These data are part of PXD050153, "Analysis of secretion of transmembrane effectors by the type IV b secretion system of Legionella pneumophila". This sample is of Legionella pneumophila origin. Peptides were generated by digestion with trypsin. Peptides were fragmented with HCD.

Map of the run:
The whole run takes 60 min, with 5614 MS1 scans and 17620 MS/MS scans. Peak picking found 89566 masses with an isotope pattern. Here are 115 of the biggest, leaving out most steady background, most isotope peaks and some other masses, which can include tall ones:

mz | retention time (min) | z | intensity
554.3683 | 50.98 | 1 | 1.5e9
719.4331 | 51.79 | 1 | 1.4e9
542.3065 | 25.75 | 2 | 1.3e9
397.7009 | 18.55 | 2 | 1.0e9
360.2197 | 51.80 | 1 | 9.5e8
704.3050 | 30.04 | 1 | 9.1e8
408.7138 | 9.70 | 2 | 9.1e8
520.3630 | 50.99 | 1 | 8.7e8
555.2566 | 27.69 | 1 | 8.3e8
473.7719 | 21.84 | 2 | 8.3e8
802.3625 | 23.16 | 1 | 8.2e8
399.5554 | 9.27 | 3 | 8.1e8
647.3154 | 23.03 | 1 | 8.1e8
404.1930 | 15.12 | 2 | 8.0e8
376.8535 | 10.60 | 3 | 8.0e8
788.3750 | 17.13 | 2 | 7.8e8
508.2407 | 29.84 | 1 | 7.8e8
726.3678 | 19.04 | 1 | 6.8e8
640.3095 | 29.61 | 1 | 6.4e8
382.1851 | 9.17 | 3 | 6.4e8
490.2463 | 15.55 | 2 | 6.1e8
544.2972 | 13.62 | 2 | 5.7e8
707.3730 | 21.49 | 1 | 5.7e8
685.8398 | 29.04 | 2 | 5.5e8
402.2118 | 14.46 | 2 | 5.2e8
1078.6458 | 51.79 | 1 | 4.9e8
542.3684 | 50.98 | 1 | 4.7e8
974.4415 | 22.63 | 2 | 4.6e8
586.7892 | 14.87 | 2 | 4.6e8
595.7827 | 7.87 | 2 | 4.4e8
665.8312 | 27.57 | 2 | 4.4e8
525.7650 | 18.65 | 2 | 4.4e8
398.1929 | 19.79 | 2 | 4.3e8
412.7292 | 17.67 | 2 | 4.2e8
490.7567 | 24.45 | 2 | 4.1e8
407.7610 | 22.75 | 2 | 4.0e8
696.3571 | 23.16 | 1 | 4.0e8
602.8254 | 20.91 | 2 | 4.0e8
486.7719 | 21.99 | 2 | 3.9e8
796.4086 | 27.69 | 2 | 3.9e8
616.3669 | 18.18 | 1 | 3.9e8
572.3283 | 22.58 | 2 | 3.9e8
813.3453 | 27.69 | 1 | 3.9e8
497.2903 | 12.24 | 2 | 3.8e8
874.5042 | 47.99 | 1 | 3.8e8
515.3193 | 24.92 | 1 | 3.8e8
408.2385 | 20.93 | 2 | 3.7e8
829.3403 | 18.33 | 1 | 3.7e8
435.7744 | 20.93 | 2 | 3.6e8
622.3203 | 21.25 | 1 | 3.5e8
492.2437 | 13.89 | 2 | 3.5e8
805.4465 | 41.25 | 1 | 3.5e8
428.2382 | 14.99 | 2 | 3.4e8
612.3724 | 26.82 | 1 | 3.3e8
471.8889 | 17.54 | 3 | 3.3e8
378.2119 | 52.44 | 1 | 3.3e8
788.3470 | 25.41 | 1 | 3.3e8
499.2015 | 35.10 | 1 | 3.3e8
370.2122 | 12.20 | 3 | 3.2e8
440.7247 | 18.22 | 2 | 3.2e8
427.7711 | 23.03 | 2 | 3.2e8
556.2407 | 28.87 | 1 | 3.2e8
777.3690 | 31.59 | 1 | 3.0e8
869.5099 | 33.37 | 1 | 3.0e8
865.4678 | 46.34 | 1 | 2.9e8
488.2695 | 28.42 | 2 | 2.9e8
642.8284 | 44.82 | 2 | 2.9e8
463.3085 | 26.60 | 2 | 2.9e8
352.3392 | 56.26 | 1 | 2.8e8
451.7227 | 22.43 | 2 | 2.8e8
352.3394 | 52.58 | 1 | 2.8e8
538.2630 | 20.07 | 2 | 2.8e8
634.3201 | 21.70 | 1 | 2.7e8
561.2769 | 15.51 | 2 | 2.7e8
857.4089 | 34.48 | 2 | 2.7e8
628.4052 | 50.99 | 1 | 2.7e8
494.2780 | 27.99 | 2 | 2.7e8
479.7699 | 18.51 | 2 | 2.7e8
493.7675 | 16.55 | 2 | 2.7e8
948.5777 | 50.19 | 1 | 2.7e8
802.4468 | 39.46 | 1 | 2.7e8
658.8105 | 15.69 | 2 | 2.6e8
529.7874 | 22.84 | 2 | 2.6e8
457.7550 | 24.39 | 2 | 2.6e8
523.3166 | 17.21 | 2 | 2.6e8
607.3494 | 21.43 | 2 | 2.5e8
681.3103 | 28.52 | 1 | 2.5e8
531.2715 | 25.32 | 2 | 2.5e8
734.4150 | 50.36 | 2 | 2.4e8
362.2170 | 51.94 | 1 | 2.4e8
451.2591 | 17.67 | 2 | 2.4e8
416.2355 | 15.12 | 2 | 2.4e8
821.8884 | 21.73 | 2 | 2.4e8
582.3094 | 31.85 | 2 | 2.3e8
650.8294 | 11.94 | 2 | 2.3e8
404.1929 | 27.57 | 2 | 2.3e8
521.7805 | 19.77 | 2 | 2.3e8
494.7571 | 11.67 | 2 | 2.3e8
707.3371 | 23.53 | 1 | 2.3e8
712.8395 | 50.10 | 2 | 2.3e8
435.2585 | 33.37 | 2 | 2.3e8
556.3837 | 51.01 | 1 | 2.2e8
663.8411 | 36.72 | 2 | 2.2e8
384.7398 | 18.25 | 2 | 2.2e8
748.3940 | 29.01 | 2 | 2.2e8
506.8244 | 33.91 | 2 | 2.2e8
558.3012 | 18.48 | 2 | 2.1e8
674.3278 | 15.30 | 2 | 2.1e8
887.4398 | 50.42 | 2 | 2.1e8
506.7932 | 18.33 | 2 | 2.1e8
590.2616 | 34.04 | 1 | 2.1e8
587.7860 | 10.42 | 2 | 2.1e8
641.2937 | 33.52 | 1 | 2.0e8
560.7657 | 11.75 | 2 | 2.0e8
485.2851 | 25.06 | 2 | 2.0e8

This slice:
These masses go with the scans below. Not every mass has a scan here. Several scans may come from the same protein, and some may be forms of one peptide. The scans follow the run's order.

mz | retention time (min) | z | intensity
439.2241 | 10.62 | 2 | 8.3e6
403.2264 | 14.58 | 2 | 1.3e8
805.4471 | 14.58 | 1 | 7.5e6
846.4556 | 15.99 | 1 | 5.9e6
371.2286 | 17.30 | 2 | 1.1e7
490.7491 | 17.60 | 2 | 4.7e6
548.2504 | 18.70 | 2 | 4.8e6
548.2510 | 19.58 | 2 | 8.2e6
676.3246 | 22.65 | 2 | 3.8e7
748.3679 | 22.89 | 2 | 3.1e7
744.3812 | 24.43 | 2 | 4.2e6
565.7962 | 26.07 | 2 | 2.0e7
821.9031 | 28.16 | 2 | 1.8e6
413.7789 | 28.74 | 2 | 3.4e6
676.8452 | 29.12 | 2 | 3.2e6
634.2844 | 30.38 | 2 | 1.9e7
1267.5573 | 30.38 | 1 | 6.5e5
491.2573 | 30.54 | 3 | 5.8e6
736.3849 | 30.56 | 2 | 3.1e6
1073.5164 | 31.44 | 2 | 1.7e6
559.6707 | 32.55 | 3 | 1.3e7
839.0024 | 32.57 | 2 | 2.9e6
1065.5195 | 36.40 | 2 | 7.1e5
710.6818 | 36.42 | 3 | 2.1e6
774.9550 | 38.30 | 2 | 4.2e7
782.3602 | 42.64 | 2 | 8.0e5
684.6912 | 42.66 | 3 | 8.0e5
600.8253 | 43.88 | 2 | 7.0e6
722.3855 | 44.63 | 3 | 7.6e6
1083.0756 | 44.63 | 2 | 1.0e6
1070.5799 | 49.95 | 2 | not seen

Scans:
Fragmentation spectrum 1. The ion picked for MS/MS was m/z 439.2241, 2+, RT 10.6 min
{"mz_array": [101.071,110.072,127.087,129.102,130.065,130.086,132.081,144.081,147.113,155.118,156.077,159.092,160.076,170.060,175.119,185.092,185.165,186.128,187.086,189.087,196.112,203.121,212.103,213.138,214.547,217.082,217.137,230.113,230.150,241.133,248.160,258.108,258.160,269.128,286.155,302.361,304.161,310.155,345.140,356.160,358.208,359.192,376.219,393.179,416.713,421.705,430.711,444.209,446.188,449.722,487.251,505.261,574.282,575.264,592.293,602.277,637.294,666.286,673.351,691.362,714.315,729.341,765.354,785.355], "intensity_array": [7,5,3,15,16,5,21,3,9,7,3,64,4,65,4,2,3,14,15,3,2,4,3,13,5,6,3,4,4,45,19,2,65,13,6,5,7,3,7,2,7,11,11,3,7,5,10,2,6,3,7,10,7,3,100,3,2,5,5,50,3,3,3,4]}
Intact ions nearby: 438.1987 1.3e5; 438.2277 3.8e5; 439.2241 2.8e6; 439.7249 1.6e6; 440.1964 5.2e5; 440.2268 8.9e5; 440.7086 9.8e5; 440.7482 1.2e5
Putative peptide: WVSEQTK
Probability: 0.99
From: Cytochrome c oxidase subunit 2 (lpg2897, Q5ZRI4)
Interpreted peaks:
ion	m/z
immonium Q	101.071
y1-H2O	129.102
y1-NH3	130.086
y1	147.113
immonium W	159.092
SE-CO internal	189.087
QT-H2O internal	212.103
SE internal	217.082
QT internal	230.113
y2-H2O	230.150
y2	248.160
EQ internal	258.108
a2	258.160
b2	286.155
SEQ internal	345.140
y3-H2O	358.208
y3-NH3	359.192
y3	376.219
p-NH3++	430.711
VSEQ internal	444.209
SEQT internal	446.188
y4-H2O	487.251
y4	505.261
y5-H2O	574.282
y5-NH3	575.264
y5	592.293
y6-H2O	673.351
y6	691.362
b6-NH3	714.315

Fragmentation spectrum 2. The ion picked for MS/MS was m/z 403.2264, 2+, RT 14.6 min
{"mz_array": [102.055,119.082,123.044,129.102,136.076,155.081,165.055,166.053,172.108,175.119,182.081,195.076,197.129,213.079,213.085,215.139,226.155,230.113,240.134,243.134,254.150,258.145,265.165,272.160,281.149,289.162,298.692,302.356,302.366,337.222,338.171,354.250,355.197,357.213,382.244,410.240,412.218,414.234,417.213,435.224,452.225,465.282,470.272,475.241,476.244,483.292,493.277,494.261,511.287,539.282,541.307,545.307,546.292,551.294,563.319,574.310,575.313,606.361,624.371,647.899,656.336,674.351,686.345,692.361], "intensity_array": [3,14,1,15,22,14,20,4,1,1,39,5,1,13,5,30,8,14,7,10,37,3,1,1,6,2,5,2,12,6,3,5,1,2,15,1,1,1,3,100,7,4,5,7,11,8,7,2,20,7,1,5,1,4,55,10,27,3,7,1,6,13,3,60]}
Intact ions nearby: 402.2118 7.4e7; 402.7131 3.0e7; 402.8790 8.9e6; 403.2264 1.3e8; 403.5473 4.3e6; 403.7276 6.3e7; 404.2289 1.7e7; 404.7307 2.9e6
Putative peptide: IEKPGVY
Probability: 0.99
From: Cytochrome c oxidase subunit 2 (lpg2897, Q5ZRI4)
Interpreted peaks:
ion	m/z
immonium E	102.055
immonium Y	136.076
PG internal	155.081
y1	182.081
a2	215.139
KP internal	226.155
EK-H2O internal	240.134
b2	243.134
b5-H2O++	254.150
EK internal	258.145
y2	281.149
y3	338.171
EKP internal	355.197
KPGV internal	382.244
EKPG internal	412.218
y4-H2O	417.213
y4	435.224
y5-NH3	546.292
y5	563.319
b6-H2O	606.361
b6	624.371
y6-H2O	674.351
y6	692.361

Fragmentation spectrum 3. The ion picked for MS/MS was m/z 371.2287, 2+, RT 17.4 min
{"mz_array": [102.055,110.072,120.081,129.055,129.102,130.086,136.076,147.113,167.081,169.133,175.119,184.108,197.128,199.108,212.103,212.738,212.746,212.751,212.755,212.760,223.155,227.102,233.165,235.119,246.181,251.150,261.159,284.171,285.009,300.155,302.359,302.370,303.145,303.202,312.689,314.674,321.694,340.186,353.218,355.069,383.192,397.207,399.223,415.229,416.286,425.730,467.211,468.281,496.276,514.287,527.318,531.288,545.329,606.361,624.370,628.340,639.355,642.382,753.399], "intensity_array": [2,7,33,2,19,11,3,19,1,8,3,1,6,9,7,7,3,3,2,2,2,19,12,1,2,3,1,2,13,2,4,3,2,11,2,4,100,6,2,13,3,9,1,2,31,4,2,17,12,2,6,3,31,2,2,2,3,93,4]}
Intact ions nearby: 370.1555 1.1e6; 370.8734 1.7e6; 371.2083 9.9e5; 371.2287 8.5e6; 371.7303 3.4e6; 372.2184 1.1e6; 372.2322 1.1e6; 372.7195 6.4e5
Putative peptide: VPELGVK
Probability: 0.99
From: Cytochrome c oxidase subunit 2 (lpg2897, Q5ZRI4)
Interpreted peaks:
ion	m/z
immonium E	102.055
y1-H2O	129.102
y1-NH3	130.086
y1	147.113
a2	169.133
b2	197.128
PE-CO internal	199.108
PE internal	227.102
y2	246.181
ELG internal	300.155
y3	303.202
y6-H2O++	312.689
y6++	321.694
PEL internal	340.186
PELG internal	397.207
ELGV internal	399.223
y4	416.286
a5	468.281
b5	496.276
y5-H2O	527.318
y5	545.329
y6-H2O	624.370
y6	642.382

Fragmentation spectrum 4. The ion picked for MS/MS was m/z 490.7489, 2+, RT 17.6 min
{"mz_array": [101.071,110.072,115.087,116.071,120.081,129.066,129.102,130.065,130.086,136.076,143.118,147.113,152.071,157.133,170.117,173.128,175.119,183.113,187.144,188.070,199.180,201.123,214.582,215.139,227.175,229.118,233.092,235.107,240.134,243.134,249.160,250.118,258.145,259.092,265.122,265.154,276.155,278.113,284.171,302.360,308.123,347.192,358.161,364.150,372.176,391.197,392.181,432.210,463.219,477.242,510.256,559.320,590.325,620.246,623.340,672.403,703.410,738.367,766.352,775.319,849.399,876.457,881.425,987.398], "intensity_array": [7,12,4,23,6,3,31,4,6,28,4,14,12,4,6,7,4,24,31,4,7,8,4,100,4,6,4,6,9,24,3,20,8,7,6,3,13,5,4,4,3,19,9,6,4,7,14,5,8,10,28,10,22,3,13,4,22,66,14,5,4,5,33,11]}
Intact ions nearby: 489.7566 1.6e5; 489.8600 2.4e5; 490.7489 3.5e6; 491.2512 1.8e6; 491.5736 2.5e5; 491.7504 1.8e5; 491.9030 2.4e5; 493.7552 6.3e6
Putative peptide: VE(me)DIYAEK
Probability: 0.90
From: Cytochrome c oxidase subunit 2 (lpg2897, Q5ZRI4)
Interpreted peaks:
ion	m/z
y1-H2O	129.102
y1-NH3	130.086
immonium Y	136.076
y1	147.113
DI-CO internal	201.123
a2	215.139
DI internal	229.118
YA internal	235.107
b2	243.134
y2-H2O	258.145
E(me)D internal	259.092
y2	276.155
y3	347.192
b3	358.161
YAE internal	364.150
E(me)DI internal	372.176
DIY internal	392.181
y7-H2O++	432.210
DIYA internal	463.219
y4	510.256
y5	623.340
y6	738.367
y7	881.425

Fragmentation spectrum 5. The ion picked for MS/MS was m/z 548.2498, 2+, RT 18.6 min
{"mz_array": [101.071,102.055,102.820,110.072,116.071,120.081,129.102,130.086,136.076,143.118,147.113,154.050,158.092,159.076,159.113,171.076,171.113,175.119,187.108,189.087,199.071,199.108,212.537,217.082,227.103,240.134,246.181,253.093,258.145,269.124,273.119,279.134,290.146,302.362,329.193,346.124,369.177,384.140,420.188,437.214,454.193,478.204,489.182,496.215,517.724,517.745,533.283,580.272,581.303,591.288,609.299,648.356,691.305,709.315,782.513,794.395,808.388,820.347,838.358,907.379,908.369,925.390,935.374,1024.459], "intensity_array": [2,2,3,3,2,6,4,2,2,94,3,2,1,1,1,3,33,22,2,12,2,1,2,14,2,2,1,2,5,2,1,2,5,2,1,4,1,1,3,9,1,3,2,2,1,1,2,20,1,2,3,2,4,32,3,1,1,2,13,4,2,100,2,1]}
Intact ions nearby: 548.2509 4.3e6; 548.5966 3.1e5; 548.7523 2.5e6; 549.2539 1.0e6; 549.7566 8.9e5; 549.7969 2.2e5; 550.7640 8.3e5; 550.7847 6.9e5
Putative peptide: AVSEEE(me)FDR
Probability: 0.90
From: Cytochrome c oxidase subunit 2 (lpg2897, Q5ZRI4)
Interpreted peaks:
ion	m/z
immonium E	102.055
immonium F	120.081
a2	143.118
y1-NH3	158.092
VS-CO internal	159.113
b2	171.113
y1	175.119
VS internal	187.108
SE-CO internal	189.087
SE-H2O internal	199.071
SE internal	217.082
b3-H2O	240.134
b3	258.145
y2-NH3	273.119
y2	290.146
SEE internal	346.124
b4-H2O	369.177
y3-NH3	420.188
y3	437.214
y7-H2O++	454.193
SEEE(me) internal	489.182
y4	580.272
y5-H2O	691.305
y5	709.315
y6-H2O	820.347
y6	838.358
y7-H2O	907.379
y7-NH3	908.369
y7	925.390
y8	1024.459

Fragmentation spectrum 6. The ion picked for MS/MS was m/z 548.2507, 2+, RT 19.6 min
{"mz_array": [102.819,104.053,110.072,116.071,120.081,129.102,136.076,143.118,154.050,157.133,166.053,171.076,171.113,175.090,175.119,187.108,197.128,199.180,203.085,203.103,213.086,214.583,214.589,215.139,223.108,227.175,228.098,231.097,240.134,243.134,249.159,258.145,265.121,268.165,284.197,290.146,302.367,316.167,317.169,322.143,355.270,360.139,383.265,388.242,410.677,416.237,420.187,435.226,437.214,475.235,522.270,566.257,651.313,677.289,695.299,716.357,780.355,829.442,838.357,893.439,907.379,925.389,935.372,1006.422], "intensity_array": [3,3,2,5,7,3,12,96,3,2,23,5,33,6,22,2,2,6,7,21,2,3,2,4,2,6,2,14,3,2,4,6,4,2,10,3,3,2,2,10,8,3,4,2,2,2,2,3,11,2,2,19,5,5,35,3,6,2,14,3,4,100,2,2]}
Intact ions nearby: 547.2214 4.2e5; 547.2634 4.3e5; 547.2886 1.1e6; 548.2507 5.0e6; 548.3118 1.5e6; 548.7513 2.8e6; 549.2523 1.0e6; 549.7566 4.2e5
Same precursor as scan 5. A modification may sit on another residue here, which would move the fragments between the two sites. The peaks in common include scan 5's b2, b3, y1, y2, y3, y6 and y7.
Putative peptide: AVSE(me)EEFDR
Probability: 0.90
From: Cytochrome c oxidase subunit 2 (lpg2897, Q5ZRI4)
Interpreted peaks:
ion	m/z
immonium F	120.081
a2	143.118
b2	171.113
y1	175.119
VS internal	187.108
SE(me)-CO internal	203.103
SE(me)-H2O internal	213.086
SE(me) internal	231.097
b3-H2O	240.134
b3	258.145
y2	290.146
SE(me)E internal	360.139
y6-H2O++	410.677
y3-NH3	420.187
y3	437.214
y4	566.257
y5-H2O	677.289
y5	695.299
y6	838.357
y7-H2O	907.379
y7	925.389

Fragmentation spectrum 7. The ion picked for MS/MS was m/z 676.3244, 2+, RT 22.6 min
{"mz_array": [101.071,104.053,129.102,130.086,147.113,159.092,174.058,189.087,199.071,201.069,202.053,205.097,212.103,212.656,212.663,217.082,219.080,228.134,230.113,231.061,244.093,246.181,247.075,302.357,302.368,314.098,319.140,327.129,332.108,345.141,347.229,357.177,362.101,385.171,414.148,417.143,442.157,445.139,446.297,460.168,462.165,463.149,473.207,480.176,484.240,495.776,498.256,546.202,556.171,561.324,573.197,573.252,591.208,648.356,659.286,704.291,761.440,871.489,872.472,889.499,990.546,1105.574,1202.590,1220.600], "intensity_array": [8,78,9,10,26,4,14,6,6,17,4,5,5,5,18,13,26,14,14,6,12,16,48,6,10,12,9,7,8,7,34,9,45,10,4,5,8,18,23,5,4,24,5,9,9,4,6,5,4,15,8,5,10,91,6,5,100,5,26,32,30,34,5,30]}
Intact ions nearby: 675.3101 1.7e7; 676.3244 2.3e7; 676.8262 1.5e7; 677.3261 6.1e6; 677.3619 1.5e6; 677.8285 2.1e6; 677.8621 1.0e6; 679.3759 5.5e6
Putative peptide: MDDTQLSDVTVK
Probability: 0.99
From: Cytochrome c oxidase subunit 2 (lpg2897, Q5ZRI4)
Interpreted peaks:
ion	m/z
immonium Q	101.071
immonium M	104.053
y1-H2O	129.102
y1-NH3	130.086
y1	147.113
DT-CO internal	189.087
DT-H2O internal	199.071
TQ-H2O internal	212.103
DT internal	217.082
a2	219.080
TQ internal	230.113
DD internal	231.061
y2	246.181
b2	247.075
DDT-H2O internal	314.098
DTQ-H2O internal	327.129
DDT internal	332.108
DTQ internal	345.141
y3	347.229
b3	362.101
b4-H2O	445.139
y4	446.297
DDTQ internal	460.168
b4	463.149
y9++	495.776
y5	561.324
b5-H2O	573.197
b5	591.208
y6	648.356
b6	704.291
y7	761.440
y8-H2O	871.489
y8-NH3	872.472
y8	889.499
y9	990.546
y10	1105.574
y11-H2O	1202.590
y11	1220.600

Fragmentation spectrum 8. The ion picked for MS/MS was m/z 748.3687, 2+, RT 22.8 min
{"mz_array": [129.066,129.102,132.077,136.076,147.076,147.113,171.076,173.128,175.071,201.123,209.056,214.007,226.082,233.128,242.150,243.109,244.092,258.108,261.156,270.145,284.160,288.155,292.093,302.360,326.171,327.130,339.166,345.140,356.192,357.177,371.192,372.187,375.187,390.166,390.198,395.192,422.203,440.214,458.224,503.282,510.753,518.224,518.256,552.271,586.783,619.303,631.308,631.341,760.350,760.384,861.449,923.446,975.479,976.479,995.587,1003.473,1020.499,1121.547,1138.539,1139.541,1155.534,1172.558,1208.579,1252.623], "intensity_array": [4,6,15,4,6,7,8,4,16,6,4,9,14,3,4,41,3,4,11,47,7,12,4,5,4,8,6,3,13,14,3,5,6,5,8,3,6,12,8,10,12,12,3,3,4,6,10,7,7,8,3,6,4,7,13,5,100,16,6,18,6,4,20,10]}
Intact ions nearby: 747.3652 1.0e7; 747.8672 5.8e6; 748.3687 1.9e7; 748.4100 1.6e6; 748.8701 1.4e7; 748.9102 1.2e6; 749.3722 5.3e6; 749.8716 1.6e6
Putative peptide: SSLSTPYEQIENK
Probability: 0.99
From: Cytochrome c oxidase subunit 2 (lpg2897, Q5ZRI4)
Interpreted peaks:
ion	m/z
y1-H2O	129.102
immonium Y	136.076
a2	147.076
y1	147.113
SL-CO internal	173.128
b2	175.071
SL internal	201.123
EN-H2O internal	226.082
QI internal	242.150
EN internal	244.092
EQ internal	258.108
y2	261.156
b3-H2O	270.145
b3	288.155
b4-H2O	357.177
EQI internal	371.192
y3-H2O	372.187
b4	375.187
PYE internal	390.166
y3	390.198
b5-H2O	458.224
y4	503.282
y8++	510.753
PYEQ internal	518.224
y9-H2O++	552.271
PYEQI internal	631.308
y5	631.341
PYEQIE internal	760.350
y6	760.384
y7	923.446
y8-NH3	1003.473
y8	1020.499
y9	1121.547
y10	1208.579

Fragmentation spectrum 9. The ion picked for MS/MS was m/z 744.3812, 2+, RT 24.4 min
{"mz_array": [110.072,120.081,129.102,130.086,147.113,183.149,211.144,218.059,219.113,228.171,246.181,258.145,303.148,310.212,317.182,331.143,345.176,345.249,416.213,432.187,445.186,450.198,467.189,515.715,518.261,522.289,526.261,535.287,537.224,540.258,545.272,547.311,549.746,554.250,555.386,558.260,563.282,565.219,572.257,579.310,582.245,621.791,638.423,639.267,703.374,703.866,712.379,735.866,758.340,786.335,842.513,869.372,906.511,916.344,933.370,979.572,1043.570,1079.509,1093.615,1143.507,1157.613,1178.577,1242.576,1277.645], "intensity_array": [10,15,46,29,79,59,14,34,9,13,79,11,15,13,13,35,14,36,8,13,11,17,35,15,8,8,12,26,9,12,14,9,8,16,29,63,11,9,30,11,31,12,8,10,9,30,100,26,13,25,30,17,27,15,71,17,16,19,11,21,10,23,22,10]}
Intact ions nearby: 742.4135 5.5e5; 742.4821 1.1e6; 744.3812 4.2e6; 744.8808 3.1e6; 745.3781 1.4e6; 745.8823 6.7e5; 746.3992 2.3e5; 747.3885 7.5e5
Putative peptide: C(cam)GINHGFM(ox)PIVVK
Probability: 0.99
From: Cytochrome c oxidase subunit 2 (lpg2897, Q5ZRI4)
Interpreted peaks:
ion	m/z
immonium H	110.072
immonium F	120.081
y1-H2O	129.102
y1-NH3	130.086
y1	147.113
PI-CO internal	183.149
PI internal	211.144
b2	218.059
y2-H2O	228.171
y2	246.181
a3	303.148
PIV internal	310.212
b3	331.143
y3	345.249
b4	445.186
b8++	467.189
b9++	515.715
y9++	522.289
y10-CH4SO++	547.311
a5	554.250
y5	555.386
b5-NH3	565.219
b10++	572.257
y10++	579.310
b5	582.245
b11++	621.791
y6-CH4SO	638.423
b6	639.267
p-CH4SO++	712.379
p-NH3++	735.866
a7	758.340
b7	786.335
y8-CH4SO	842.513
b8-CH4SO	869.372
y8	906.511
b8-NH3	916.344
b8	933.370
y9-CH4SO	979.572
y9	1043.570
b10-CH4SO	1079.509
y10-CH4SO	1093.615
b10	1143.507
y10	1157.613
b11-CH4SO	1178.577
b11	1242.576
b12-CH4SO	1277.645

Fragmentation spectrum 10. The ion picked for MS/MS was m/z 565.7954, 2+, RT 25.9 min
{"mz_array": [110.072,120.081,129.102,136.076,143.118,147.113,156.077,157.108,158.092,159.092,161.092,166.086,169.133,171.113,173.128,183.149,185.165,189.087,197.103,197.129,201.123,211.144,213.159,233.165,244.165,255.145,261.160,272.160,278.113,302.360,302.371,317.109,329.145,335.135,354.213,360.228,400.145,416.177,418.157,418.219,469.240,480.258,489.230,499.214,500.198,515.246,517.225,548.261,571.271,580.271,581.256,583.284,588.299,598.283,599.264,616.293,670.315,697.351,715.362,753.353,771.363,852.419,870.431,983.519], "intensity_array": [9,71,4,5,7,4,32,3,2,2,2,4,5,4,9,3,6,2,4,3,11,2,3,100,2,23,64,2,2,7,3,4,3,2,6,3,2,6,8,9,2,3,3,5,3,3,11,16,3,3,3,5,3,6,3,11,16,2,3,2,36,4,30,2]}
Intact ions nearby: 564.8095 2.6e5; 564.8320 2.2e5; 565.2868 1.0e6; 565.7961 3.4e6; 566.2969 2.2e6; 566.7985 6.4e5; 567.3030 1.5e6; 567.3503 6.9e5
Putative peptide: FLVTSNDVVH
Probability: 0.99
From: Cytochrome c oxidase subunit 2 (lpg2897, Q5ZRI4)
Interpreted peaks:
ion	m/z
immonium H	110.072
immonium F	120.081
y1	156.077
TS-CO internal	161.092
VT-CO internal	173.128
LV-CO internal	185.165
TS internal	189.087
VT internal	201.123
LV internal	213.159
a2	233.165
y2	255.145
b2	261.160
SND internal	317.109
NDV internal	329.145
y3	354.213
b3	360.228
SNDV internal	416.177
TSND internal	418.157
y4	469.240
y5	583.284
y6	670.315
y7-H2O	753.353
y7	771.363
y8-H2O	852.419
y8	870.431
y9	983.519

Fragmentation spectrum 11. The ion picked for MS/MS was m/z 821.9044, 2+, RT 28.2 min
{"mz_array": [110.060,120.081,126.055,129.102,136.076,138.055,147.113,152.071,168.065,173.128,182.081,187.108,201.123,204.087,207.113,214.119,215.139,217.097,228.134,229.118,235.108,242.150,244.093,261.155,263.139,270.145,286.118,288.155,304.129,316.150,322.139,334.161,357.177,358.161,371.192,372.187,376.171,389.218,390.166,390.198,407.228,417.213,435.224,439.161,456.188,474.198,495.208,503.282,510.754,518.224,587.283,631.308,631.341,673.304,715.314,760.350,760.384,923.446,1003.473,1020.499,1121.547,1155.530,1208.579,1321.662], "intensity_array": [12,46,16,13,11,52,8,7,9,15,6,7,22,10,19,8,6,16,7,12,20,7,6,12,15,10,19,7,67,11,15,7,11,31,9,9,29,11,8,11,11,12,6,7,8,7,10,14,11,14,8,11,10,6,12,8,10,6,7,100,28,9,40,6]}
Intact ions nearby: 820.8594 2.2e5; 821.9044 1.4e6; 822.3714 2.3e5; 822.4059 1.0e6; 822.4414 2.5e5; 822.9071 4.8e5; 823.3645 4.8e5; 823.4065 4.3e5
Compared with scan 8, this peptide measures about 147.07 Da heavier. Recurring here: scan 8's y4, y5, y6, y7, y8, y8++, y9 and y10. Moved by the same mass: scan 8's b2 to 322.139 (b3 here), b3 to 435.224 (b4 here).
Putative peptide: FSSLSTPYEQIENK
Probability: 0.99
From: Cytochrome c oxidase subunit 2 (lpg2897, Q5ZRI4)
Interpreted peaks:
ion	m/z
immonium F	120.081
y1-H2O	129.102
immonium Y	136.076
y1	147.113
SL-CO internal	173.128
SL internal	201.123
a2	207.113
b2-H2O	217.097
b2	235.108
QI internal	242.150
EN internal	244.093
y2	261.155
SSL-H2O internal	270.145
SSL internal	288.155
b3-H2O	304.129
b3	322.139
IEN internal	357.177
EQI internal	371.192
y3-H2O	372.187
PYE internal	390.166
y3	390.198
a4	407.228
b4-H2O	417.213
b4	435.224
y4	503.282
y8++	510.754
PYEQ internal	518.224
PYEQI internal	631.308
y5	631.341
PYEQIE internal	760.350
y6	760.384
y7	923.446
y8-NH3	1003.473
y8	1020.499
y9	1121.547
y10	1208.579
y11	1321.662

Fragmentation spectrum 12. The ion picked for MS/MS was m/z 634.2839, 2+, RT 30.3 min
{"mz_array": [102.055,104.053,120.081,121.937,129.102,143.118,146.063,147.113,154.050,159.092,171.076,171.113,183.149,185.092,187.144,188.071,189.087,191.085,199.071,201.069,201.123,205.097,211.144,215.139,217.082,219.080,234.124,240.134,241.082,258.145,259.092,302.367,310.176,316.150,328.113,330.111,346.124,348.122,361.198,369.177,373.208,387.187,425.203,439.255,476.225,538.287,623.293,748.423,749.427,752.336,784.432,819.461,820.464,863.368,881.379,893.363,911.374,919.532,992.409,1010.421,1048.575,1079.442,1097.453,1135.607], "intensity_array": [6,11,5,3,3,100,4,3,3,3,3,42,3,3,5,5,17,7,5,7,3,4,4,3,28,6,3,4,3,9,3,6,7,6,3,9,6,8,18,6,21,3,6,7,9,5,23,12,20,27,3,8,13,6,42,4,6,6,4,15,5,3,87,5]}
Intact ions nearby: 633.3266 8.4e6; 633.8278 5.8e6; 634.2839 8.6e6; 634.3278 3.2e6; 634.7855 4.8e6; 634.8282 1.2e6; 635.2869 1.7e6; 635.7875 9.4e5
Relative to scan 6, this peptide measures about 172.07 Da heavier. Recurring here: scan 6's b2 and b3. Moved by the same mass: scan 6's y6 to 1010.421 (y7 here), y7 to 1097.453 (y8 here).
Putative peptide: AVSEEEFDRW
Probability: 0.99
From: Cytochrome c oxidase subunit 2 (lpg2897, Q5ZRI4)
Interpreted peaks:
ion	m/z
immonium E	102.055
immonium F	120.081
a2	143.118
immonium W	159.092
b2	171.113
SE-CO internal	189.087
SE-H2O internal	199.071
y1	205.097
SE internal	217.082
b3-H2O	240.134
EE-H2O internal	241.082
b3	258.145
EE internal	259.092
VSE internal	316.150
SEE-H2O internal	328.113
SEE internal	346.124
y2	361.198
b4-H2O	369.177
b4	387.187
y3	476.225
y4	623.293
y5	752.336
y6-H2O	863.368
y6	881.379
y7-H2O	992.409
y7	1010.421
y8-H2O	1079.442
y8	1097.453

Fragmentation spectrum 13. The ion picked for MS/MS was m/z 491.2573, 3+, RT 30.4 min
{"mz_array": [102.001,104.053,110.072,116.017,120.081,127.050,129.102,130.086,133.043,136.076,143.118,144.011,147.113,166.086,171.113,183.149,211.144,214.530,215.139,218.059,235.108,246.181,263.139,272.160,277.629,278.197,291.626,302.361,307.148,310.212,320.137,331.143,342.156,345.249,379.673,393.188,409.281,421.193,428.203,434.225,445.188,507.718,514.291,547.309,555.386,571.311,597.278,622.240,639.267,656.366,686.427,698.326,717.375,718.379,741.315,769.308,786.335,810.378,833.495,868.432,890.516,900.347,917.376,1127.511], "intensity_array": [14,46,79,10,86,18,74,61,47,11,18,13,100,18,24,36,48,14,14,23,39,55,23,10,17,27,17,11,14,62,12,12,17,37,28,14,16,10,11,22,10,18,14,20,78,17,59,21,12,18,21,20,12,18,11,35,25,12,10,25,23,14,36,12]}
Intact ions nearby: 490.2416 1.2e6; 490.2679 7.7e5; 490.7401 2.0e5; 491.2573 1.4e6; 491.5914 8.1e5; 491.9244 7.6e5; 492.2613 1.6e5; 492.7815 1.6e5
Against scan 9, this peptide measures about 16.00 Da lighter. The peaks in common include that scan's b3, b4, b6, b7, y1, y2, y3 and y5. Shifted by that mass, divided by the ion's charge: scan 9's b8 to 917.376, b9++ to 507.718, b10 to 1127.511, y8 to 890.516, y9++ to 514.291.
Putative peptide: C(cam)GINHGFMPIVVK
Probability: 0.99
From: Cytochrome c oxidase subunit 2 (lpg2897, Q5ZRI4)
Interpreted peaks:
ion	m/z
immonium M	104.053
immonium H	110.072
immonium F	120.081
y1-H2O	129.102
y1-NH3	130.086
a1	133.043
GI-CO internal	143.118
y1	147.113
GI internal	171.113
PI-CO internal	183.149
PI internal	211.144
b2	218.059
y2	246.181
y5++	278.197
b5++	291.626
PIV internal	310.212
b6++	320.137
b3	331.143
HGF internal	342.156
y3	345.249
PIVV internal	409.281
b4	445.188
b9++	507.718
y9++	514.291
y5	555.386
y10++	571.311
b6-NH3	622.240
b6	639.267
y12++	656.366
y6	686.427
b7-NH3	769.308
b7	786.335
y7	833.495
y8	890.516
b8-NH3	900.347
b8	917.376
b10	1127.511

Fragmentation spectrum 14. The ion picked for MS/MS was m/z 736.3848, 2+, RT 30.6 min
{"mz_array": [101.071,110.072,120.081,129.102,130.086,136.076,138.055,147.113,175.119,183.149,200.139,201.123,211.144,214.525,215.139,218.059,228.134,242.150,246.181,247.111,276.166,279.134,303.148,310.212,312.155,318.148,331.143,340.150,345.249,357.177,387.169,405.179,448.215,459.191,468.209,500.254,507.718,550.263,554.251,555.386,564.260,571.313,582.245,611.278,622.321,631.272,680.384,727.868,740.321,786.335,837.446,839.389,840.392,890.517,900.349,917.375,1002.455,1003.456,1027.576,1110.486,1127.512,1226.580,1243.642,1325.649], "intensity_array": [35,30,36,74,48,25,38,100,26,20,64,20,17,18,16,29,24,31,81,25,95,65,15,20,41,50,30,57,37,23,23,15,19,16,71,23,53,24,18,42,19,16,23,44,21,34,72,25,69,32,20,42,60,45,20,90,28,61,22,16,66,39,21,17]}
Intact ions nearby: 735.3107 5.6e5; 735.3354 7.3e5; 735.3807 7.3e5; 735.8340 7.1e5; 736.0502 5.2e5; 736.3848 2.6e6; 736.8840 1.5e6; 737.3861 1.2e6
Same neutral mass as scan 13, at another charge and at about the same time. Recurring here: that scan's b9++, b10, y1, y2, y3, y5, y8 and y10++.
Putative peptide: C(cam)GINHGFMPIVVK
Probability: 0.99
From: Cytochrome c oxidase subunit 2 (lpg2897, Q5ZRI4)
Interpreted peaks:
ion	m/z
immonium H	110.072
immonium F	120.081
y1-H2O	129.102
y1-NH3	130.086
y1	147.113
b2	218.059
y2	246.181
a3	303.148
PIV internal	310.212
b3	331.143
y3	345.249
b8++	459.191
b9++	507.718
a5	554.251
y5	555.386
b10++	564.260
y10++	571.313
b5	582.245
p-NH3++	727.868
b7	786.335
y8	890.517
b8-NH3	900.349
b8	917.375
y9	1027.576
b10-NH3	1110.486
b10	1127.512
b11	1226.580
b12	1325.649

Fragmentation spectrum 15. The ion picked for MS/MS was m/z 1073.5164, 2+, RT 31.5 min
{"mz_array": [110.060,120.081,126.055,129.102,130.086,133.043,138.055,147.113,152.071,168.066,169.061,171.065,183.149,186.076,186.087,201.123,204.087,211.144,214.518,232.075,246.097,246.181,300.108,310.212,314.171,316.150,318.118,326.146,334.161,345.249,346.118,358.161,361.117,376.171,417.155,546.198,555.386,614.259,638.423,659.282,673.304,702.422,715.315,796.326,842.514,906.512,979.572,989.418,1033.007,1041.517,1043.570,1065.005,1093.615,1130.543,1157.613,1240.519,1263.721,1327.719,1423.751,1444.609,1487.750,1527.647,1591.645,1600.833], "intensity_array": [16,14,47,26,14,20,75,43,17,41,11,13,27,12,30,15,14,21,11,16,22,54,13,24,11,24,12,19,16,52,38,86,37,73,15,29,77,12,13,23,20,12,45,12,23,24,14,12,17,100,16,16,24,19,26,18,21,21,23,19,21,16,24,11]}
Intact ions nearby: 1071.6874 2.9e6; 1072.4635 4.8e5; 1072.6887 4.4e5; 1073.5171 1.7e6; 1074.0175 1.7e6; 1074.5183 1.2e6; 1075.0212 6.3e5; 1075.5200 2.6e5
Compared with scan 9, this peptide measures about 658.27 Da heavier. Recurring here: that scan's y1, y2, y3, y5, y8, y9 and y10. Shifted by that mass, divided by the ion's charge: scan 9's b3 to 989.418 (b9 here), b5 to 1240.519 (b11 here), b7 to 1444.609 (b13 here), b8 to 1591.645 (b14 here), b8++ to 796.326 (b14++ here).
Putative peptide: GQC(cam)AELC(cam)GINHGFM(ox)PIVVK
Probability: 0.99
From: Cytochrome c oxidase subunit 2 (lpg2897, Q5ZRI4)
Interpreted peaks:
ion	m/z
immonium F	120.081
y1-H2O	129.102
y1-NH3	130.086
immonium C(cam)	133.043
y1	147.113
b2-NH3	169.061
b2	186.087
y2	246.181
PIV internal	310.212
AEL internal	314.171
y3	345.249
b3	346.118
C(cam)AE internal	361.117
b4	417.155
b5	546.198
y5	555.386
y6-CH4SO	638.423
b6	659.282
y6	702.422
b14++	796.326
y8-CH4SO	842.514
y8	906.512
y9-CH4SO	979.572
b9	989.418
p-CH4SO++	1041.517
y9	1043.570
p-NH3++	1065.005
y10-CH4SO	1093.615
y10	1157.613
b11	1240.519
y12-CH4SO	1263.721
y12	1327.719
y13-CH4SO	1423.751
b13	1444.609
y13	1487.750
b14-CH4SO	1527.647
b14	1591.645
y14	1600.833

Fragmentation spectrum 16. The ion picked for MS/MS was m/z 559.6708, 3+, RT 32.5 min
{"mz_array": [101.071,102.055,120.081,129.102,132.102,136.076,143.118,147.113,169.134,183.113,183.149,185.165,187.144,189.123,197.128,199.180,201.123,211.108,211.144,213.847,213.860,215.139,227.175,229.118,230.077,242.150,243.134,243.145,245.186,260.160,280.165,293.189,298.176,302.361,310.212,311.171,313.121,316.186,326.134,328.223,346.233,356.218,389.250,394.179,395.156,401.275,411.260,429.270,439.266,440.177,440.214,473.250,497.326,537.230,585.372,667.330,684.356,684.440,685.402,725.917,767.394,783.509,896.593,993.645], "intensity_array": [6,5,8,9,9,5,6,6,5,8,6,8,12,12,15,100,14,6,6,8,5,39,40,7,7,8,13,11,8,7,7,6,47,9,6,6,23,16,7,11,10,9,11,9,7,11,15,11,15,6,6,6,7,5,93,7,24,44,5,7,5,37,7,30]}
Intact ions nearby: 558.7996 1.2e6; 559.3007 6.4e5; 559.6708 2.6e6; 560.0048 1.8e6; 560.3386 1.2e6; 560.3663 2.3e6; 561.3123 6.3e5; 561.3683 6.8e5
Putative peptide: LLEVDNPLVVPVNKK
Probability: 0.99
From: Cytochrome c oxidase subunit 2 (lpg2897, Q5ZRI4)
Interpreted peaks:
ion	m/z
immonium E	102.055
y1-H2O	129.102
y1	147.113
VP-CO internal	169.134
PL-CO internal	183.149
VP internal	197.128
a2	199.180
EV-CO internal	201.123
EV-H2O internal	211.108
PL internal	211.144
LE-CO internal	215.139
b2	227.175
EV internal	229.118
DN internal	230.077
LE internal	243.134
NK internal	243.145
y5++	293.189
PLV internal	310.212
PVN internal	311.171
a3	328.223
b3	356.218
y3	389.250
PVNK internal	439.266
DNPL internal	440.214
y9++	497.326
y5	585.372
b6-NH3	667.330
b6	684.356
y6	684.440
y13++	725.917
y7	783.509
y8	896.593
y9	993.645

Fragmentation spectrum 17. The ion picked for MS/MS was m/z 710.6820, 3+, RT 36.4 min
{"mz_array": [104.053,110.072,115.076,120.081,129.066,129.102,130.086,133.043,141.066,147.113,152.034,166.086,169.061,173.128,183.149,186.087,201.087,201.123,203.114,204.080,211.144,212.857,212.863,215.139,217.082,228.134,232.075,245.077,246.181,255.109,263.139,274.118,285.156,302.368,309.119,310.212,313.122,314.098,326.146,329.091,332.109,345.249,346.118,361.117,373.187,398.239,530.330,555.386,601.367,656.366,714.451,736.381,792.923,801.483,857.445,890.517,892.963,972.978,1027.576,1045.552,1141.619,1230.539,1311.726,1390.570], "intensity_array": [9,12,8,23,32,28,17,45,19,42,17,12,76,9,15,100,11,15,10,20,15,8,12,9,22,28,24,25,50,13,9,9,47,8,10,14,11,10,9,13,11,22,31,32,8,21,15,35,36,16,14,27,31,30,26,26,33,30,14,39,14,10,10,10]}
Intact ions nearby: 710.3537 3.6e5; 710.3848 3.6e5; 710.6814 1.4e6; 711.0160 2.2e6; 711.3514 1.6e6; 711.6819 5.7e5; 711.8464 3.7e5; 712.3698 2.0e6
Against scan 15, the neutral mass is about 15.99 Da lighter. Recurring here: that scan's b2, b3, y1, y2, y3 and y5. Shifted by that mass: scan 15's y8 to 890.517, y9 to 1027.576, y10 to 1141.619, y12 to 1311.726.
Putative peptide: GQC(cam)AELC(cam)GINHGFMPIVVK
Probability: 0.99
From: Cytochrome c oxidase subunit 2 (lpg2897, Q5ZRI4)
Interpreted peaks:
ion	m/z
immonium M	104.053
immonium H	110.072
immonium F	120.081
y1-H2O	129.102
y1-NH3	130.086
immonium C(cam)	133.043
y1	147.113
b2-NH3	169.061
y3++	173.128
PI-CO internal	183.149
b2	186.087
AE internal	201.087
C(cam)A-CO internal	204.080
PI internal	211.144
IN internal	228.134
C(cam)A internal	232.075
y2	246.181
GIN internal	285.156
PIV internal	310.212
b3-NH3	329.091
y3	345.249
b3	346.118
C(cam)AE internal	361.117
y5	555.386
y12++	656.366
y13++	736.381
y14++	792.923
y15++	857.445
y8	890.517
y16++	892.963
y17++	972.978
y9	1027.576
y10	1141.619
y12	1311.726

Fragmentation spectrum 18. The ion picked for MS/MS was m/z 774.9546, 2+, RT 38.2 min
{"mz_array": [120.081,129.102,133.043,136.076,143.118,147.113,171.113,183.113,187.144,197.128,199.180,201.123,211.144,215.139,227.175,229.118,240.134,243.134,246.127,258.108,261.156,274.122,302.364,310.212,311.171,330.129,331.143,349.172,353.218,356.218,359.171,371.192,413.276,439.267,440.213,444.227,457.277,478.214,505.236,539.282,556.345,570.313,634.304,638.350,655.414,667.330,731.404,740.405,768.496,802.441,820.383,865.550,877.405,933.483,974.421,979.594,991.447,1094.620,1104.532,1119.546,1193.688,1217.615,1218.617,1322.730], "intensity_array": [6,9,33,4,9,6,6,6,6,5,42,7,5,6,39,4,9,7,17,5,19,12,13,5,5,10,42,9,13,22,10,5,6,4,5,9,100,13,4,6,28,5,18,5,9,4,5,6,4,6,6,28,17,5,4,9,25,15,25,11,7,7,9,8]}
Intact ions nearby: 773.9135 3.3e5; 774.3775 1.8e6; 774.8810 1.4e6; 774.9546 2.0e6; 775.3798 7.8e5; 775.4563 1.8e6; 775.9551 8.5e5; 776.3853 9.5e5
Compared with scan 16, this peptide measures about 128.10 Da lighter. Recurring here: scan 16's b2, b3 and y1. Moved by the same mass: scan 16's y3 to 261.156 (y2 here), y5 to 457.277 (y4 here), y6 to 556.345 (y5 here), y7 to 655.414 (y6 here), y8 to 768.496 (y7 here).
Putative peptide: LLEVDNPLVVPVNK
Probability: 0.99
From: Cytochrome c oxidase subunit 2 (lpg2897, Q5ZRI4)
Interpreted peaks:
ion	m/z
y1-H2O	129.102
y1	147.113
VP internal	197.128
a2	199.180
EV-CO internal	201.123
PL internal	211.144
LE-CO internal	215.139
b2	227.175
EV internal	229.118
LE internal	243.134
y2	261.156
PLV internal	310.212
PVN internal	311.171
b3	356.218
y4-H2O	439.267
DNPL internal	440.213
y4	457.277
y5	556.345
b5	570.313
y6	655.414
b6-NH3	667.330
y7	768.496
y8	865.550
y9	979.594
y10	1094.620
y11	1193.688
y12	1322.730

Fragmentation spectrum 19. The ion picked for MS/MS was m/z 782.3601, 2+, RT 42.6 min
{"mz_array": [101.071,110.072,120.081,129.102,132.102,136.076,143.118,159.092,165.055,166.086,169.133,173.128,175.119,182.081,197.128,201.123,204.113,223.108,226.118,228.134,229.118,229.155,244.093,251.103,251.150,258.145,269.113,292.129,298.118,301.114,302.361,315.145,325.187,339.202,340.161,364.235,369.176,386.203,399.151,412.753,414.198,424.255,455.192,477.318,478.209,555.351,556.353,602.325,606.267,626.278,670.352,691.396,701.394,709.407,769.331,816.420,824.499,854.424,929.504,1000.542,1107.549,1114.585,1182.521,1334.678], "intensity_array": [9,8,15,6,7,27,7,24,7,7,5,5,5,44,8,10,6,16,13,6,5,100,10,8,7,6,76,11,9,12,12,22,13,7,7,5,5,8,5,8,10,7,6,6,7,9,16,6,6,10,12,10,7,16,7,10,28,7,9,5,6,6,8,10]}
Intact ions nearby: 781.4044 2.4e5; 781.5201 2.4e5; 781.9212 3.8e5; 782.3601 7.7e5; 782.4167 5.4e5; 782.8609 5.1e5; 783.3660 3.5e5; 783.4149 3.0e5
Putative peptide: WQYQYLDQGISY
Probability: 0.99
From: Cytochrome c oxidase subunit 2 (lpg2897, Q5ZRI4)
Interpreted peaks:
ion	m/z
immonium Q	101.071
immonium Y	136.076
immonium W	159.092
y1	182.081
y2-H2O	251.103
GIS internal	258.145
y2	269.113
b2-NH3	298.118
DQG internal	301.114
b2	315.145
QGIS internal	386.203
LDQG internal	414.198
YQY internal	455.192
b3	478.209
b4	606.267
b5	769.331
b9	1182.521

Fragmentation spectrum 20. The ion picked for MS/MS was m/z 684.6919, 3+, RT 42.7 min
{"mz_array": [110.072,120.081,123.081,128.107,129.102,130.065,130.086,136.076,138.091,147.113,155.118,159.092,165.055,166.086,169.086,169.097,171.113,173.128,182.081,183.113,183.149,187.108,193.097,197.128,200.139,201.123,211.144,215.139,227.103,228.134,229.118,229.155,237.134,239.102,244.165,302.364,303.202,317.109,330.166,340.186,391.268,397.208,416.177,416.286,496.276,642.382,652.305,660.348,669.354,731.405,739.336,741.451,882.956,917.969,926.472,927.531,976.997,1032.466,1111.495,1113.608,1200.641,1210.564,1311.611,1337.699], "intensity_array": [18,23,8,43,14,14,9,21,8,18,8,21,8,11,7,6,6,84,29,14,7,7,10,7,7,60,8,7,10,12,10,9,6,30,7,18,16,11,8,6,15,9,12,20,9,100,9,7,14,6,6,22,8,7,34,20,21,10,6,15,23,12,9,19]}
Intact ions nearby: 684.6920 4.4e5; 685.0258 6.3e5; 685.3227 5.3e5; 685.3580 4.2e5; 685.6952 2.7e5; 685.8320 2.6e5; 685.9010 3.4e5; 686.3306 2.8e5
Relative to scan 3, the neutral mass is about 1310.61 Da heavier. Recurring here: that scan's y1, y3, y4 and y6. Shifted by that mass, divided by the ion's charge: scan 3's y6++ to 976.997 (y17++ here).
Putative peptide: VTSNDVVHSWWVPELGVK
Probability: 0.99
From: Cytochrome c oxidase subunit 2 (lpg2897, Q5ZRI4)
Interpreted peaks:
ion	m/z
immonium H	110.072
y1-H2O	129.102
y1-NH3	130.086
y1	147.113
immonium W	159.092
LG internal	171.113
a2	173.128
b2-H2O	183.113
VP internal	197.128
b2	201.123
PE internal	227.103
y2-NH3	229.155
VH internal	237.134
y3	303.202
SND internal	317.109
PEL internal	340.186
PELG internal	397.208
SNDV internal	416.177
y4	416.286
PELGV internal	496.276
y6	642.382
y11-H2O++	660.348
y11++	669.354
y7	741.451
y15++	882.956
y16++	926.472
y8	927.531
y17++	976.997
y9	1113.608
y10	1200.641
b11	1311.611
y11	1337.699

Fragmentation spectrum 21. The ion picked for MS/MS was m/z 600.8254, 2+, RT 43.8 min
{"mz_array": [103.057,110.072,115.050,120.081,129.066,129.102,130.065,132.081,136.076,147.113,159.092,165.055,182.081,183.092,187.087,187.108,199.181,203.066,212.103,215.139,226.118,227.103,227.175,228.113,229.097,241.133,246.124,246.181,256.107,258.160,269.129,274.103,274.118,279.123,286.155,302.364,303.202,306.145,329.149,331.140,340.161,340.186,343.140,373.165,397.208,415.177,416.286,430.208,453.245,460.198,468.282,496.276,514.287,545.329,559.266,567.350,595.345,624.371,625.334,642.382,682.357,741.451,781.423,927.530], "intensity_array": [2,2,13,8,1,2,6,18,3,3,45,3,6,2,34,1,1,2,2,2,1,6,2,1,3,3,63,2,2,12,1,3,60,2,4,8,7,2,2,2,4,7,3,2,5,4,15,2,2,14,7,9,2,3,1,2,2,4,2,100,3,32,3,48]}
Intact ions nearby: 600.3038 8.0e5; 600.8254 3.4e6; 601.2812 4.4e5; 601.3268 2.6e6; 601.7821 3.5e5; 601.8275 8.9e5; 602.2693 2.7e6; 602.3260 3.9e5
Against scan 3, this peptide measures about 459.19 Da heavier. The peaks in common include that scan's y1, y2, y3, y4, y5 and y6.
Putative peptide: SWWVPELGVK
Probability: 0.99
From: Cytochrome c oxidase subunit 2 (lpg2897, Q5ZRI4)
Interpreted peaks:
ion	m/z
y1-H2O	129.102
y1	147.113
immonium W	159.092
PE internal	227.103
a2	246.124
y2	246.181
b2-H2O	256.107
WV-CO internal	258.160
b2	274.118
WV internal	286.155
y3	303.202
PEL internal	340.186
WW internal	373.165
PELG internal	397.208
y4	416.286
b3	460.198
PELGV internal	496.276
y5	545.329
b4	559.266
y6-H2O	624.371
y6	642.382
y7	741.451
y8	927.530

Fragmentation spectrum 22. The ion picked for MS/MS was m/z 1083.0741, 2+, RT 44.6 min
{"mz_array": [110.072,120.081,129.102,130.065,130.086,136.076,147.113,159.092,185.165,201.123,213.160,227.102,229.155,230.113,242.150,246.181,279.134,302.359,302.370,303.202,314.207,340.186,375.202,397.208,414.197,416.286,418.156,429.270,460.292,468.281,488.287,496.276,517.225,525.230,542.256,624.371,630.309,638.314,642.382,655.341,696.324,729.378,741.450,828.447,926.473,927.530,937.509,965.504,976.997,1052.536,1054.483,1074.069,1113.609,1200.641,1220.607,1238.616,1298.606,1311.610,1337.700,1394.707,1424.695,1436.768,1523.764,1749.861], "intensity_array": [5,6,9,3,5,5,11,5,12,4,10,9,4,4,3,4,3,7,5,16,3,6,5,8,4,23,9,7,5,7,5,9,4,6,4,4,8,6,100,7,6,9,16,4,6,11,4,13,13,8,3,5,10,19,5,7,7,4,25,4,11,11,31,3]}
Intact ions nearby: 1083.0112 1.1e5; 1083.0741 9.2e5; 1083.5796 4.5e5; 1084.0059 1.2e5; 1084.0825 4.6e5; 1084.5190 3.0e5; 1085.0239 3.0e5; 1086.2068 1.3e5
Against scan 20, this peptide measures about 113.08 Da heavier. Recurring here: that scan's y6, y7, y8, y9, y10, y11, y16++ and y17++. Shifted by that mass: scan 20's b2 to 314.207 (b3 here), b11 to 1424.695 (b12 here).
Putative peptide: LVTSNDVVHSWWVPELGVK
Probability: 0.99
From: Cytochrome c oxidase subunit 2 (lpg2897, Q5ZRI4)
Interpreted peaks:
ion	m/z
immonium H	110.072
y1-H2O	129.102
y1-NH3	130.086
y1	147.113
immonium W	159.092
a2	185.165
VT internal	201.123
b2	213.160
PE internal	227.102
y2-NH3	229.155
y2	246.181
y3	303.202
b3	314.207
PEL internal	340.186
PELG internal	397.208
y4	416.286
TSND internal	418.156
PELGV internal	496.276
y6-H2O	624.371
b6	630.309
y6	642.382
b7	729.378
y7	741.450
b8	828.447
y16++	926.473
y8	927.530
a9	937.509
b9	965.504
y17++	976.997
b10	1052.536
p-H2O++	1074.069
y9	1113.609
y10	1200.641
b11-H2O	1220.607
b11	1238.616
y11	1337.700
b12	1424.695
y12	1436.768
b13	1523.764
b15	1749.861

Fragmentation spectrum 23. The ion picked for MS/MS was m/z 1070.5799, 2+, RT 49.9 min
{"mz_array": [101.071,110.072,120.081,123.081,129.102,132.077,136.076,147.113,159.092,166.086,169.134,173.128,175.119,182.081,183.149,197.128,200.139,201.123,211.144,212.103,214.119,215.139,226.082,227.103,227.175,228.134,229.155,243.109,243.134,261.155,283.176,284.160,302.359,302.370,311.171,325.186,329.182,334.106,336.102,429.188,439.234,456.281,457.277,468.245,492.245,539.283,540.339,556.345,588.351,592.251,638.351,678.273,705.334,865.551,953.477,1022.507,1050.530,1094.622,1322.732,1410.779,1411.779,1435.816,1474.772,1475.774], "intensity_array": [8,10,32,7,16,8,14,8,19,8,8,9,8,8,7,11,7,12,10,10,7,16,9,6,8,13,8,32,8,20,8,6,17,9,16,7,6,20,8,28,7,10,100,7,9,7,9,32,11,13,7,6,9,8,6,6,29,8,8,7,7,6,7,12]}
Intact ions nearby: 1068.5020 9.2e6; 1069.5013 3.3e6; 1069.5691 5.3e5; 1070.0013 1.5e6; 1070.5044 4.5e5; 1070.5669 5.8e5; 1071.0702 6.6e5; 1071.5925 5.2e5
Relative to scan 18, the neutral mass is about 591.25 Da heavier. Shared peaks include scan 18's y1, y2, y4, y5, y8, y10 and y12.
Putative peptide: NQWYLLEVDNPLVVPVNK
Probability: 0.99
From: Cytochrome c oxidase subunit 2 (lpg2897, Q5ZRI4)
Interpreted peaks:
ion	m/z
immonium Q	101.071
y1-H2O	129.102
immonium Y	136.076
y1	147.113
immonium W	159.092
VP-CO internal	169.134
PL-CO internal	183.149
VP internal	197.128
PL internal	211.144
NP internal	212.103
VN internal	214.119
LE-CO internal	215.139
b2-NH3	226.082
LL internal	227.175
b2	243.109
LE internal	243.134
y2	261.155
PVN internal	311.171
NPL internal	325.186
b3	429.188
y4	457.277
y5	556.345
b4	592.251
b5	705.334
y8	865.551
y10	1094.622
y12	1322.732
y13	1435.816

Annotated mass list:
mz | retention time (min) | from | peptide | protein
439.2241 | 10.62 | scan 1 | WVSEQTK | Cytochrome c oxidase subunit 2 (Q5ZRI4)
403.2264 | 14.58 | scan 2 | IEKPGVY | Cytochrome c oxidase subunit 2 (Q5ZRI4)
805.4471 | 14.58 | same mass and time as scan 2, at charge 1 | IEKPGVY | Cytochrome c oxidase subunit 2 (Q5ZRI4)
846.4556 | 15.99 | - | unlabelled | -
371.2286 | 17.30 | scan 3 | VPELGVK | Cytochrome c oxidase subunit 2 (Q5ZRI4)
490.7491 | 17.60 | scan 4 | VE(me)DIYAEK | Cytochrome c oxidase subunit 2 (Q5ZRI4)
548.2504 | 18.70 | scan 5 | AVSEEE(me)FDR | Cytochrome c oxidase subunit 2 (Q5ZRI4)
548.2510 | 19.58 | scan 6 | AVSE(me)EEFDR | Cytochrome c oxidase subunit 2 (Q5ZRI4)
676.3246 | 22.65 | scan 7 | MDDTQLSDVTVK | Cytochrome c oxidase subunit 2 (Q5ZRI4)
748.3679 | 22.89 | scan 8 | SSLSTPYEQIENK | Cytochrome c oxidase subunit 2 (Q5ZRI4)
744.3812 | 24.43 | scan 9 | C(cam)GINHGFM(ox)PIVVK | Cytochrome c oxidase subunit 2 (Q5ZRI4)
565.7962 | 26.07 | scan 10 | FLVTSNDVVH | Cytochrome c oxidase subunit 2 (Q5ZRI4)
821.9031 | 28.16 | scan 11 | FSSLSTPYEQIENK | Cytochrome c oxidase subunit 2 (Q5ZRI4)
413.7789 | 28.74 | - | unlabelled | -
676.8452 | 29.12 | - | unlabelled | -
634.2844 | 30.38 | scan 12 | AVSEEEFDRW | Cytochrome c oxidase subunit 2 (Q5ZRI4)
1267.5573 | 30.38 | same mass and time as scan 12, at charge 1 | AVSEEEFDRW | Cytochrome c oxidase subunit 2 (Q5ZRI4)
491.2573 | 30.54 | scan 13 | C(cam)GINHGFMPIVVK | Cytochrome c oxidase subunit 2 (Q5ZRI4)
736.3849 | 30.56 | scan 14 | C(cam)GINHGFMPIVVK | Cytochrome c oxidase subunit 2 (Q5ZRI4)
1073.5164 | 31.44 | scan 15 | GQC(cam)AELC(cam)GINHGFM(ox)PIVVK | Cytochrome c oxidase subunit 2 (Q5ZRI4)
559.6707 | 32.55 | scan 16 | LLEVDNPLVVPVNKK | Cytochrome c oxidase subunit 2 (Q5ZRI4)
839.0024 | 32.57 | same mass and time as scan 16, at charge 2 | LLEVDNPLVVPVNKK | Cytochrome c oxidase subunit 2 (Q5ZRI4)
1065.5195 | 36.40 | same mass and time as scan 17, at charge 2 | GQC(cam)AELC(cam)GINHGFMPIVVK | Cytochrome c oxidase subunit 2 (Q5ZRI4)
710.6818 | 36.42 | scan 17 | GQC(cam)AELC(cam)GINHGFMPIVVK | Cytochrome c oxidase subunit 2 (Q5ZRI4)
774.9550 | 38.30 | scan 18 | LLEVDNPLVVPVNK | Cytochrome c oxidase subunit 2 (Q5ZRI4)
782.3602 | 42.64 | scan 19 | WQYQYLDQGISY | Cytochrome c oxidase subunit 2 (Q5ZRI4)
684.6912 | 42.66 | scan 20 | VTSNDVVHSWWVPELGVK | Cytochrome c oxidase subunit 2 (Q5ZRI4)
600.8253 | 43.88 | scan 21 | SWWVPELGVK | Cytochrome c oxidase subunit 2 (Q5ZRI4)
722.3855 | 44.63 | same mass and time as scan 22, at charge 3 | LVTSNDVVHSWWVPELGVK | Cytochrome c oxidase subunit 2 (Q5ZRI4)
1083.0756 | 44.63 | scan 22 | LVTSNDVVHSWWVPELGVK | Cytochrome c oxidase subunit 2 (Q5ZRI4)
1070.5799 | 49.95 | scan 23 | NQWYLLEVDNPLVVPVNK | Cytochrome c oxidase subunit 2 (Q5ZRI4)

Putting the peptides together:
- Scans 1, 2, 3, 4, 5, 6, 7, 8, 9, 10, 11, 12, 13, 14, 15, 16, 17, 18, 19, 20, 21, 22 and 23: 19 peptides of Cytochrome c oxidase subunit 2 (lpg2897, Q5ZRI4). These scans cover residues 117-128, 136-161, 165-183, 186-205, 220-226 and 228-270 of its 401 residues.